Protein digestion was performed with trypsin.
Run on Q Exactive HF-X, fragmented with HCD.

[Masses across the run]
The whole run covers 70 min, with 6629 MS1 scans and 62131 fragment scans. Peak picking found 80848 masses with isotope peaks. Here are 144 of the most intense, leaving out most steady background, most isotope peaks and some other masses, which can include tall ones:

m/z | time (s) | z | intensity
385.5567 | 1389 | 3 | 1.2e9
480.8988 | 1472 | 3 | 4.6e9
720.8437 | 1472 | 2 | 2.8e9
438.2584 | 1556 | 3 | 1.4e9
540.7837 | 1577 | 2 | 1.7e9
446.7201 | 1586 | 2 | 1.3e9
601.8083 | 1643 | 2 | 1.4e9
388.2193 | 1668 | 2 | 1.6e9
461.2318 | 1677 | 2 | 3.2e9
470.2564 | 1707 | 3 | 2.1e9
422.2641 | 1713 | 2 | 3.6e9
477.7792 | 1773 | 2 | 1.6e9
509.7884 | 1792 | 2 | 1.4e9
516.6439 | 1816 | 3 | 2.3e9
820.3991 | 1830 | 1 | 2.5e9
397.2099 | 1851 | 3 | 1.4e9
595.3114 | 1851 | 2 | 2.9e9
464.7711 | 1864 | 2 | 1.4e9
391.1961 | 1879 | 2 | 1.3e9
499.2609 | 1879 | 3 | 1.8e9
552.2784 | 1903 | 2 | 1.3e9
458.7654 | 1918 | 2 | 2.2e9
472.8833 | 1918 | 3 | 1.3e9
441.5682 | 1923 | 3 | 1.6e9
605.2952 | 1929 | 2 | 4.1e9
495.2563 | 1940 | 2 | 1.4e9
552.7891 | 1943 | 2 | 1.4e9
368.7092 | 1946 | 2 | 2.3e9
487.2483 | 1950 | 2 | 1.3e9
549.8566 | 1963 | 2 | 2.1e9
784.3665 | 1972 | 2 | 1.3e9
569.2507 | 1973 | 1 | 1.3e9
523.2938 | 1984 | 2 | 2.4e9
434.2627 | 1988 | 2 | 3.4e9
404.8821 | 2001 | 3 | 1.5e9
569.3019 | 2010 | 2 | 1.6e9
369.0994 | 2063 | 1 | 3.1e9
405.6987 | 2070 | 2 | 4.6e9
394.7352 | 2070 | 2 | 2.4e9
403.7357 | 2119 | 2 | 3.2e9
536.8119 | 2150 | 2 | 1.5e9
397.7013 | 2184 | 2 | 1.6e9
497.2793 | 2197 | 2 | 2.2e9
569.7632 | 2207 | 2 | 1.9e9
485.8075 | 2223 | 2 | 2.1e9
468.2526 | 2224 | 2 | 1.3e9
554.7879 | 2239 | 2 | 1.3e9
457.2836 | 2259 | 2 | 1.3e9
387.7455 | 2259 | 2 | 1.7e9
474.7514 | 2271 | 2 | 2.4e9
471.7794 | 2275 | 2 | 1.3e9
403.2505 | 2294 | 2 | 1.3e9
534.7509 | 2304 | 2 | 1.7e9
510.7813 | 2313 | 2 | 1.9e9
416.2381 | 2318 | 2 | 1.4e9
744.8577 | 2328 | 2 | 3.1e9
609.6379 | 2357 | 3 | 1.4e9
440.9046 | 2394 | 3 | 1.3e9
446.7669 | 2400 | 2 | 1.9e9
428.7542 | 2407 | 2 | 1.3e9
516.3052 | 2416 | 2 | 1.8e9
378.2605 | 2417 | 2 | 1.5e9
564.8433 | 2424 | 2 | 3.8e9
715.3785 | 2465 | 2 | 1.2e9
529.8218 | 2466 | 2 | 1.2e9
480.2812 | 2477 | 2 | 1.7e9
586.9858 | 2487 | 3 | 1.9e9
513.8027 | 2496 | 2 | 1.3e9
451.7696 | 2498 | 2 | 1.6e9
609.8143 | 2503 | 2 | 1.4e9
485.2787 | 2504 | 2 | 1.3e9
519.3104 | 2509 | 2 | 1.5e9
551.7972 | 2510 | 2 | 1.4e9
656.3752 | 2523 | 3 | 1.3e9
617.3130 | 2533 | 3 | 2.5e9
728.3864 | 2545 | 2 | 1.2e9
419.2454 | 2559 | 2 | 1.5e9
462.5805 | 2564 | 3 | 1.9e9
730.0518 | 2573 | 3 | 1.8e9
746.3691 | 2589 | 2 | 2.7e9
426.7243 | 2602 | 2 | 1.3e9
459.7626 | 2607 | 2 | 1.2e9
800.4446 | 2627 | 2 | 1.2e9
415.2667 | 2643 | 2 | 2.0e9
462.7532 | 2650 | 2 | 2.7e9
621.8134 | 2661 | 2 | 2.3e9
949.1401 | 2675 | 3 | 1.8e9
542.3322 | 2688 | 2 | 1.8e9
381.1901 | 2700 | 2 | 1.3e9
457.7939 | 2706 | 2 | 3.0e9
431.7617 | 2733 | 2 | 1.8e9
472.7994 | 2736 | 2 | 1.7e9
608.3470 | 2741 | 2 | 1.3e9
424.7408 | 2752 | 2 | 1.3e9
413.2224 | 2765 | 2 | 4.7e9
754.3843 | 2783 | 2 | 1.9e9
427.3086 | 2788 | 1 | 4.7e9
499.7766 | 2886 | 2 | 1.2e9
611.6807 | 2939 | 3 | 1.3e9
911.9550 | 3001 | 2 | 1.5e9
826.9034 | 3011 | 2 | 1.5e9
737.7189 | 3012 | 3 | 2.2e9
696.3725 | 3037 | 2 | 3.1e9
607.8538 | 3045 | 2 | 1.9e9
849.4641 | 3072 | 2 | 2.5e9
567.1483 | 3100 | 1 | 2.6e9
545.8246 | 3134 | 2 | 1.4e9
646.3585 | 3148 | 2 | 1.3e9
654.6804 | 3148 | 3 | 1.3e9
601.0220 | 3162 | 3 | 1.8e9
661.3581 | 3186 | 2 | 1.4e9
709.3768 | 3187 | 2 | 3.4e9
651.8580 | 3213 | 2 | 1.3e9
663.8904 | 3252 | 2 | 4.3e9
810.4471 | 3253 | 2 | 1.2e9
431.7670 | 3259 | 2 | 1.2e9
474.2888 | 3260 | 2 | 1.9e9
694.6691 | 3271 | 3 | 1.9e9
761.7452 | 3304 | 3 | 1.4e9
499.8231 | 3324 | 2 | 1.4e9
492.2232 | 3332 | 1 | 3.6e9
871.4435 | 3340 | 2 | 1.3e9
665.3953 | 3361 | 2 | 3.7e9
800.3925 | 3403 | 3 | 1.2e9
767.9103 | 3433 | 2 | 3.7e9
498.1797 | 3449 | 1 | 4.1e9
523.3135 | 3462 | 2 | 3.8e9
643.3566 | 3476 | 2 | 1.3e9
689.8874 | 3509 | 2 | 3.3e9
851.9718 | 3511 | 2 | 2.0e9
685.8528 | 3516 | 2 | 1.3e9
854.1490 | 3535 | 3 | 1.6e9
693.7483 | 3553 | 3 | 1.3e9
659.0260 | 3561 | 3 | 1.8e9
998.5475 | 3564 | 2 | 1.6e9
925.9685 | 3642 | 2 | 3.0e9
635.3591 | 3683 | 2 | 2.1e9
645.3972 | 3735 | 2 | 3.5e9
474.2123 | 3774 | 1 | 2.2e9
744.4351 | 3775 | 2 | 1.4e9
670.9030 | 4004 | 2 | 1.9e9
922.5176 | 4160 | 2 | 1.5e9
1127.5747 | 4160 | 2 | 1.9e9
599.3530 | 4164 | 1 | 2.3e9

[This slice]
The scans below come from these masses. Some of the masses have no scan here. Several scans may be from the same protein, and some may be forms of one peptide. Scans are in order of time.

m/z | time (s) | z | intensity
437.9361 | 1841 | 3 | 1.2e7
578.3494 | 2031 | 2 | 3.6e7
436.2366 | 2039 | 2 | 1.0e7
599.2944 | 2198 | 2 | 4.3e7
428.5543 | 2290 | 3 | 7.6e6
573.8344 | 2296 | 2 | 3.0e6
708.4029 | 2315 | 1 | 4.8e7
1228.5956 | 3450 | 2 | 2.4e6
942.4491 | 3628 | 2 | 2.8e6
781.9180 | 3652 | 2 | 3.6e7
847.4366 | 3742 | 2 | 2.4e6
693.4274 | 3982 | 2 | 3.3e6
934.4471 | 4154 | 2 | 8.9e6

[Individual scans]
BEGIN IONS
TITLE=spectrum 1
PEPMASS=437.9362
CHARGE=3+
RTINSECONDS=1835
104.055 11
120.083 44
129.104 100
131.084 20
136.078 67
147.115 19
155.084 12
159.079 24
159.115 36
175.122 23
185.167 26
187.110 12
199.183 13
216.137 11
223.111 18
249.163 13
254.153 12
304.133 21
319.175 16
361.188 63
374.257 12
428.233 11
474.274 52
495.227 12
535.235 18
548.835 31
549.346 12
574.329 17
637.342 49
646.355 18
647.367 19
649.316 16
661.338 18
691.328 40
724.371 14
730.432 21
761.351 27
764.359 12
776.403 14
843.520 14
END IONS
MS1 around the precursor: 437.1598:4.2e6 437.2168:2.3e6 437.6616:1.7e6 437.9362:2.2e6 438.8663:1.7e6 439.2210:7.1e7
What each peak is: 175.12 -> y_1, 216.14 -> b_2, 374.26 -> y_3, 548.84 -> y_10²⁺, 730.43 -> y_6, 843.52 -> y_7
Ranked matches:
#1 SKGPVINEIAKR - probable, 90%
Protein: Bifunctional oligoribonuclease/PAP phosphatase NrnA (RAK27_06335, A0AAW9K178)

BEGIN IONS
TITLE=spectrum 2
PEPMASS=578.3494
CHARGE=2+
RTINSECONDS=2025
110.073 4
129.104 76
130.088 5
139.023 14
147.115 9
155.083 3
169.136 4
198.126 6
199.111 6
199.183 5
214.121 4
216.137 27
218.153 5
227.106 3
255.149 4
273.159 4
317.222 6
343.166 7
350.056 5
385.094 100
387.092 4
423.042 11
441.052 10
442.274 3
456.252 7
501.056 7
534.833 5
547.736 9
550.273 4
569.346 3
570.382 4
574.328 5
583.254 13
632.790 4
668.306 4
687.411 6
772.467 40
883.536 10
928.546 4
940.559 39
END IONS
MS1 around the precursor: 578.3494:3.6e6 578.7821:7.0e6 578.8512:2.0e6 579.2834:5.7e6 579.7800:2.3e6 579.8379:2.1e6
Compared with scan 1, this peptide measures about 156.10 Da lighter. The peaks in common include scan 1's b_2. Shifted by that mass: that scan's y_3 to 218.15 (y_2 here), y_6 to 574.33 (y_5 here), y_7 to 687.41 (y_6 here).
What each peak is: 129.10 -> y_1-H2O, 130.09 -> y_1-NH3, 147.12 -> y_1, 198.13 -> b_2-H2O, 199.11 -> b_2-NH3, 216.14 -> b_2, 218.15 -> y_2, 255.15 -> b_3-H2O, 273.16 -> b_3, 442.27 -> y_8²⁺, 456.25 -> int. VINE, 534.83 -> y_10²⁺, 569.35 -> precursor-H2O²⁺, 574.33 -> y_5, 687.41 -> y_6, 883.54 -> y_8, 940.56 -> y_9
Ranked matches:
#1 SKGPVINEIAK - secure, 99%
Protein: Bifunctional oligoribonuclease/PAP phosphatase NrnA (RAK27_06335, A0AAW9K178)

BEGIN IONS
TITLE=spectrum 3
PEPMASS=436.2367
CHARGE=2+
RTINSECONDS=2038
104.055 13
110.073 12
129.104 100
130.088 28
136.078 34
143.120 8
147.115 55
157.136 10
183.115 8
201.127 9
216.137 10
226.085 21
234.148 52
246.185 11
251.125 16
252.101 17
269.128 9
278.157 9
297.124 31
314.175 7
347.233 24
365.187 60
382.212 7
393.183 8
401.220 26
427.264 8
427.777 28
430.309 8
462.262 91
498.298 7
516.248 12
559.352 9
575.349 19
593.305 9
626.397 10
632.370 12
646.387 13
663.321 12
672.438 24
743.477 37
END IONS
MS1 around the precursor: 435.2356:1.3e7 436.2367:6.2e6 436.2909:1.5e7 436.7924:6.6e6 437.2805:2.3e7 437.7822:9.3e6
What each peak is: 129.10 -> y_1-H2O, 130.09 -> y_1-NH3, 147.12 -> y_1, 216.14 -> y_2-H2O, 234.15 -> y_2, 269.13 -> a_3, 297.12 -> b_3, 347.23 -> y_3, 575.35 -> y_5, 632.37 -> y_6
Ranked matches:
#1 [Gln->pyro-Glu]-QQGVELSK - secure, 99%
Protein: PTS glucitol/sorbitol transporter subunit IIC (RAK27_03690, A0AAW9K1Z8)

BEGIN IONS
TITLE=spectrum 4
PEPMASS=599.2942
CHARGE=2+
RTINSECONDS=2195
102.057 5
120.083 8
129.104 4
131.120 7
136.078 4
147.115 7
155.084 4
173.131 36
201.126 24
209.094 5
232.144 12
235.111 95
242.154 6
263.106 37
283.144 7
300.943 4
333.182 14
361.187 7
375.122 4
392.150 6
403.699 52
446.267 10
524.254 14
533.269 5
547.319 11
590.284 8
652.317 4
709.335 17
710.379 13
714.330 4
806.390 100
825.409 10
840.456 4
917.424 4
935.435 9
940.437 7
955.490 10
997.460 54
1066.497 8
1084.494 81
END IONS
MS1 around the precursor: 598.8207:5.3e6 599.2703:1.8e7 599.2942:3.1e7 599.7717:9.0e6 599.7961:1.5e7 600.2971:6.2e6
What each peak is: 102.06 -> E immonium, 129.10 -> y_1-H2O, 136.08 -> Y immonium, 147.12 -> y_1, 173.13 -> a_2, 201.13 -> b_2, 333.18 -> y_3, 375.12 -> int. SGDD, 446.27 -> y_4, 547.32 -> y_5, 590.28 -> precursor-H2O²⁺, 710.38 -> y_6, 825.41 -> y_7, 940.44 -> y_8, 997.46 -> y_9, 1084.49 -> y_10
Ranked matches:
#1 ISGDDYTLGEK - secure, 99%
Protein: Bifunctional oligoribonuclease/PAP phosphatase NrnA (RAK27_06335, A0AAW9K178)
Probable second peptide in the scan: DFEPGQYEGR (2+), giving 232.14 -> y_2, 263.11 -> b_2, 361.19 -> y_3, 392.15 -> b_3, 524.25 -> y_4, 652.32 -> y_5, 709.34 -> y_6, 806.39 -> y_7, 935.44 -> y_8

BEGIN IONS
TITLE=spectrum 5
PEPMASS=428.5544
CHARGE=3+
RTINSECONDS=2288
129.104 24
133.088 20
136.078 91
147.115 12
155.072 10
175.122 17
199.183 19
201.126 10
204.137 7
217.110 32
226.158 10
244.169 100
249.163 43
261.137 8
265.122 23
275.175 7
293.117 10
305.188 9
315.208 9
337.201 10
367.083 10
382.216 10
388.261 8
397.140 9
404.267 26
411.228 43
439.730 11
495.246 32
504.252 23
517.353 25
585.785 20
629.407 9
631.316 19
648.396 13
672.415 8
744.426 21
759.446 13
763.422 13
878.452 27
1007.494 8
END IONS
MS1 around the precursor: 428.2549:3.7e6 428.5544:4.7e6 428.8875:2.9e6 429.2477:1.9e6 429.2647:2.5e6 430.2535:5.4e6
What each peak is: 136.08 -> Y immonium, 175.12 -> y_1, 249.16 -> a_2, 265.12 -> int. YE-CO, 293.12 -> int. YE, 382.22 -> y_6²⁺, 404.27 -> y_3, 439.73 -> y_7²⁺, 495.25 -> y_8-H2O²⁺, 504.25 -> y_8²⁺, 517.35 -> y_4, 585.79 -> y_9²⁺, 648.40 -> y_5, 763.42 -> y_6, 878.45 -> y_7, 1007.49 -> y_8
Ranked matches:
#1 LYEDDMLTKR - secure, 99%
Protein: Transcriptional regulator CtsR (RAK27_12120, A0AAW9JRM4)

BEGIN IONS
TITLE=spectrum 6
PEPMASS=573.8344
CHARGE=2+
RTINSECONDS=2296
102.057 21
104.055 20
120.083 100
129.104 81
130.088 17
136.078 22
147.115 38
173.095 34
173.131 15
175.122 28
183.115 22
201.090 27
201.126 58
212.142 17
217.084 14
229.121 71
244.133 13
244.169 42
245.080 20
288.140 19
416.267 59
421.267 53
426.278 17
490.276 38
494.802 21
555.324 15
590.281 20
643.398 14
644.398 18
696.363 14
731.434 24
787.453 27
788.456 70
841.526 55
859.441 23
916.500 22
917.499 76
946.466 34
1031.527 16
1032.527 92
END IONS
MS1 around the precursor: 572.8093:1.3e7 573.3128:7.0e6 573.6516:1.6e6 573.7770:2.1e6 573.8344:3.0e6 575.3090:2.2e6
What each peak is: 120.08 -> F immonium, 130.09 -> y_1-NH3, 147.12 -> y_1, 421.27 -> y_7²⁺, 494.80 -> y_8²⁺, 841.53 -> y_7
Ranked matches:
#1 ASFPDKQILK - uncertain, 40%
#2 none of these - uncertain, 60%
Protein: Bifunctional oligoribonuclease/PAP phosphatase NrnA (RAK27_06335, A0AAW9K178), if the peptide is right

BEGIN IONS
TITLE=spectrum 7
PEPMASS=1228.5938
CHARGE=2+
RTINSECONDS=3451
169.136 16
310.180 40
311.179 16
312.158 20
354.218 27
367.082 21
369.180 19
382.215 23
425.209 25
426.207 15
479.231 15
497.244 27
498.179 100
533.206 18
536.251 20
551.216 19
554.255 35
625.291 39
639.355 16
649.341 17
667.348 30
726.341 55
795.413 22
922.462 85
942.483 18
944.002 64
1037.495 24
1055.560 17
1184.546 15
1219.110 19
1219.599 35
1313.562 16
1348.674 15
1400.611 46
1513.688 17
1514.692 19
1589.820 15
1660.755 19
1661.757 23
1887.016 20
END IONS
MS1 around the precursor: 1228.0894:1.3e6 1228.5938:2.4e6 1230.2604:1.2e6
What each peak is: 310.18 -> y_2, 312.16 -> int. DPV, 354.22 -> a_5, 382.22 -> b_5, 425.21 -> y_3, 554.26 -> y_4, 625.29 -> y_5, 726.34 -> y_6, 922.46 -> y_8, 1037.50 -> y_9, 1514.69 -> b_15-H2O
Ranked matches:
#1 AGGPVEGLQ[Deamidated]FLSEMDPVTAEDYK with an M+2 precursor - favoured, 75%
#2 AGGPVEGLQFLSEMDPVTAEDYK with an M+3 precursor - outside chance, 15%
Protein: Bifunctional oligoribonuclease/PAP phosphatase NrnA (RAK27_06335, A0AAW9K178)

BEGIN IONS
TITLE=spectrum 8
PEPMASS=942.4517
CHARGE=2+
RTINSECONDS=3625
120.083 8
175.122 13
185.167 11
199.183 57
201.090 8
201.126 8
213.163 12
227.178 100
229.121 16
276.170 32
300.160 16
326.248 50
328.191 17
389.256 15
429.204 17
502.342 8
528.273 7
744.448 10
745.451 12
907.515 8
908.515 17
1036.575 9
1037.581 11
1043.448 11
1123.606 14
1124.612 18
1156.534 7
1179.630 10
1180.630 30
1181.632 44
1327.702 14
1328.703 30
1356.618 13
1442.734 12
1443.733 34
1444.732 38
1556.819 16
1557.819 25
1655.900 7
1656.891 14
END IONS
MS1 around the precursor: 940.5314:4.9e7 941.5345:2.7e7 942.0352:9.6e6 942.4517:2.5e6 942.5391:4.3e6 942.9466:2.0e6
What each peak is: 120.08 -> F immonium, 201.13 -> a_2, 229.12 -> b_2, 300.16 -> b_3, 429.20 -> b_4, 528.27 -> b_5, 1043.45 -> y_9, 1156.53 -> y_10, 1356.62 -> y_12
Ranked matches:
#1 DLAEVAEIM[Oxidation]SEFDEAAK - probable, 90%
Protein: Bifunctional oligoribonuclease/PAP phosphatase NrnA (RAK27_06335, A0AAW9K178)

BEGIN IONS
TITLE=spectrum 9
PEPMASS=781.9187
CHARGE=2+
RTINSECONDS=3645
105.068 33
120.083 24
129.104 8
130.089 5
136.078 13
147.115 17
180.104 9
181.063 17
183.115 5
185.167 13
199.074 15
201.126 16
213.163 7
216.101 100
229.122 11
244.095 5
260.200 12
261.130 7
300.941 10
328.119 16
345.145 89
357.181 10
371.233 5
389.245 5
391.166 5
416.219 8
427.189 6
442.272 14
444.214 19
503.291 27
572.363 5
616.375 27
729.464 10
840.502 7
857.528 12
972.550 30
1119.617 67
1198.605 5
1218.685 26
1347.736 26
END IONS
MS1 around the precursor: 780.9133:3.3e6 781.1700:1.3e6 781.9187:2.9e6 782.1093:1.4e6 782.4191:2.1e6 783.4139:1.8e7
What each peak is: 120.08 -> F immonium, 129.10 -> y_1-H2O, 130.09 -> y_1-NH3, 147.12 -> y_1, 199.07 -> b_2-NH3, 201.13 -> int. EV-CO, 216.10 -> b_2, 229.12 -> int. EV, 244.10 -> int. DQ, 260.20 -> y_2, 328.12 -> b_3-NH3, 345.15 -> b_3, 357.18 -> int. QEV, 371.23 -> y_3-H2O, 389.25 -> y_3, 391.17 -> int. FDQ, 416.22 -> a_4, 427.19 -> b_4-NH3, 444.21 -> b_4, 503.29 -> y_4, 616.38 -> y_5, 729.46 -> y_6, 840.50 -> y_7-NH3, 857.53 -> y_7, 972.55 -> y_8, 1119.62 -> y_9, 1218.69 -> y_10, 1347.74 -> y_11
Ranked matches:
#1 SQEVFDQILNEIK - secure, 99%
Protein: Bifunctional oligoribonuclease/PAP phosphatase NrnA (RAK27_06335, A0AAW9K178)

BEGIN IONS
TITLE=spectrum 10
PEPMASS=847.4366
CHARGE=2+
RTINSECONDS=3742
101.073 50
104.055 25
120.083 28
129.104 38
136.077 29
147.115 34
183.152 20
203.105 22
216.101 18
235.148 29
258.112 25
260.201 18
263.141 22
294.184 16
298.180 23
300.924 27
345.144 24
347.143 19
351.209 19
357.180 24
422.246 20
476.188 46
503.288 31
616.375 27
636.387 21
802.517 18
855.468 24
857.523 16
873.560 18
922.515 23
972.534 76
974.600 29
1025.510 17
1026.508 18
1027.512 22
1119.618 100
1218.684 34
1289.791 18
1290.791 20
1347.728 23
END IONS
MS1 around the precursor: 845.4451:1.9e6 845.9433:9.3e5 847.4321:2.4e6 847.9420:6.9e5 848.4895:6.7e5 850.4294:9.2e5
Compared with scan 9, this peptide measures about 131.04 Da heavier. Shared peaks include scan 9's y_2, y_4, y_5, y_7, y_8, y_9, y_10 and y_11. Shifted by that mass: that scan's b_2 to 347.14 (b_3 here), b_3 to 476.19 (b_4 here).
What each peak is: 101.07 -> Q immonium, 104.06 -> M immonium, 120.08 -> F immonium, 129.10 -> y_1-H2O, 147.12 -> y_1, 216.10 -> int. SQ, 258.11 -> int. QE, 260.20 -> y_2, 345.14 -> int. SQE, 347.14 -> b_3, 357.18 -> int. QEV, 476.19 -> b_4, 503.29 -> y_4, 616.38 -> y_5, 857.52 -> y_7, 972.53 -> y_8, 1119.62 -> y_9, 1218.68 -> y_10, 1347.73 -> y_11
Ranked matches:
#1 MSQEVFDQILNEIK - secure, 99%
Protein: Bifunctional oligoribonuclease/PAP phosphatase NrnA (RAK27_06335, A0AAW9K178)

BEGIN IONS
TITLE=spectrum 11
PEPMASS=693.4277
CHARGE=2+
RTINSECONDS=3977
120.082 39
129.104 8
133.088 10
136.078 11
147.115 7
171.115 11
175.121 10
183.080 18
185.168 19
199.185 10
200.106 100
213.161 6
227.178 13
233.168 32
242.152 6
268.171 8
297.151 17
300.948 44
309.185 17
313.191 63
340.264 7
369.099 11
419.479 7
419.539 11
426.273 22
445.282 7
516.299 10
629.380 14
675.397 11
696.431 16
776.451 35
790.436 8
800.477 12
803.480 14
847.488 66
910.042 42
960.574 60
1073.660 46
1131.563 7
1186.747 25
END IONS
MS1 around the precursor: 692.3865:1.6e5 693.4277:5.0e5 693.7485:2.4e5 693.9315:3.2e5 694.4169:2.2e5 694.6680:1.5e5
What each peak is: 120.08 -> F immonium, 175.12 -> y_1, 183.08 -> b_2-NH3, 199.19 -> int. IL-CO, 200.11 -> b_2, 227.18 -> int. IL, 242.15 -> int. QI, 313.19 -> b_3, 340.26 -> int. ILI, 426.27 -> b_4, 516.30 -> y_4, 629.38 -> y_5, 776.45 -> y_6, 847.49 -> y_7, 960.57 -> y_8, 1073.66 -> y_9, 1186.75 -> y_10
Ranked matches:
#1 AQILIAFLNNLR - secure, 99%
Protein: Transcriptional regulator CtsR (RAK27_12120, A0AAW9JRM4)

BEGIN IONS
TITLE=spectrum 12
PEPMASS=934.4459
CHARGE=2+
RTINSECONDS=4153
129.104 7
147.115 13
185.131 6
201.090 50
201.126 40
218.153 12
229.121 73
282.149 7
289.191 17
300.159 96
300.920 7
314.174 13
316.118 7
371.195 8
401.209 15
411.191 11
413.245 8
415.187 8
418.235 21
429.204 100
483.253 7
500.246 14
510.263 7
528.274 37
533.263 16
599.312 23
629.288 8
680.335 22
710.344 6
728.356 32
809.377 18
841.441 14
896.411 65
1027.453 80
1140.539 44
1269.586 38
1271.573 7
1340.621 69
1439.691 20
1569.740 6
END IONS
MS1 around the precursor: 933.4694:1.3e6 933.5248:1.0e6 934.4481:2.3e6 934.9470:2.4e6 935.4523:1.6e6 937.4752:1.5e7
Relative to scan 8, the neutral mass is about 16.01 Da lighter. Shared peaks include that scan's b_2, b_3, b_4 and b_5. Moved by the same mass: scan 8's y_9 to 1027.45, y_10 to 1140.54, y_12 to 1340.62.
What each peak is: 129.10 -> y_1-H2O, 147.12 -> y_1, 185.13 -> int. LA, 201.09 -> int. AE, 201.13 -> a_2, 218.15 -> y_2, 229.12 -> b_2, 282.15 -> b_3-H2O, 289.19 -> y_3, 300.16 -> b_3, 314.17 -> int. LAE, 316.12 -> int. DEA, 371.20 -> int. AEVA, 401.21 -> y_4-NH3, 411.19 -> b_4-H2O, 413.25 -> int. LAEV, 418.24 -> y_4, 429.20 -> b_4, 510.26 -> b_5-H2O, 528.27 -> b_5, 533.26 -> y_5, 599.31 -> b_6, 680.34 -> y_6, 710.34 -> b_7-H2O, 728.36 -> b_7, 809.38 -> y_7, 841.44 -> b_8, 896.41 -> y_8, 1027.45 -> y_9, 1140.54 -> y_10, 1269.59 -> y_11, 1340.62 -> y_12, 1439.69 -> y_13
Ranked matches:
#1 DLAEVAEIMSEFDEAAK - secure, 99%
Protein: Bifunctional oligoribonuclease/PAP phosphatase NrnA (RAK27_06335, A0AAW9K178)

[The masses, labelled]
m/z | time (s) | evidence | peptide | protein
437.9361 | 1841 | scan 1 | SKGPVINEIAKR | Bifunctional oligoribonuclease/PAP phosphatase NrnA (A0AAW9K178)
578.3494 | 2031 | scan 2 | SKGPVINEIAK | Bifunctional oligoribonuclease/PAP phosphatase NrnA (A0AAW9K178)
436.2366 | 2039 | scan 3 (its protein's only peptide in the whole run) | [Gln->pyro-Glu]-QQGVELSK | PTS glucitol/sorbitol transporter subunit IIC (A0AAW9K1Z8) (rests on one peptide)
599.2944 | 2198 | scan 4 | ISGDDYTLGEK | Bifunctional oligoribonuclease/PAP phosphatase NrnA (A0AAW9K178)
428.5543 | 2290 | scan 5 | LYEDDMLTKR | Transcriptional regulator CtsR (A0AAW9JRM4)
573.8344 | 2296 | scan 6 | ASFPDKQILK (only a guess) | Bifunctional oligoribonuclease/PAP phosphatase NrnA (A0AAW9K178), if the peptide is right
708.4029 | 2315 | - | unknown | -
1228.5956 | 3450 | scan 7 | AGGPVEGLQ[Deamidated]FLSEMDPVTAEDYK with an M+2 precursor (uncertain) | Bifunctional oligoribonuclease/PAP phosphatase NrnA (A0AAW9K178)
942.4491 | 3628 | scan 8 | DLAEVAEIM[Oxidation]SEFDEAAK | Bifunctional oligoribonuclease/PAP phosphatase NrnA (A0AAW9K178)
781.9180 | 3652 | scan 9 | SQEVFDQILNEIK | Bifunctional oligoribonuclease/PAP phosphatase NrnA (A0AAW9K178)
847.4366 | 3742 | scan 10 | MSQEVFDQILNEIK | Bifunctional oligoribonuclease/PAP phosphatase NrnA (A0AAW9K178)
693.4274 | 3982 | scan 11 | AQILIAFLNNLR | Transcriptional regulator CtsR (A0AAW9JRM4)
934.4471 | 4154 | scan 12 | DLAEVAEIMSEFDEAAK | Bifunctional oligoribonuclease/PAP phosphatase NrnA (A0AAW9K178)

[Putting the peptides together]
- Scans 1, 2, 4, 7, 8, 9, 10 and 12: 7 peptides of Bifunctional oligoribonuclease/PAP phosphatase NrnA (RAK27_06335, A0AAW9K178). These scans cover residues 1-14, 54-76, 91-101, 271-282 and 298-314 of its 318 residues. Scan 6 may belong here too.
- Scans 5 and 11: 2 peptides of Transcriptional regulator CtsR (RAK27_12120, A0AAW9JRM4). These scans cover residues 105-114 and 140-151 of its 153 residues.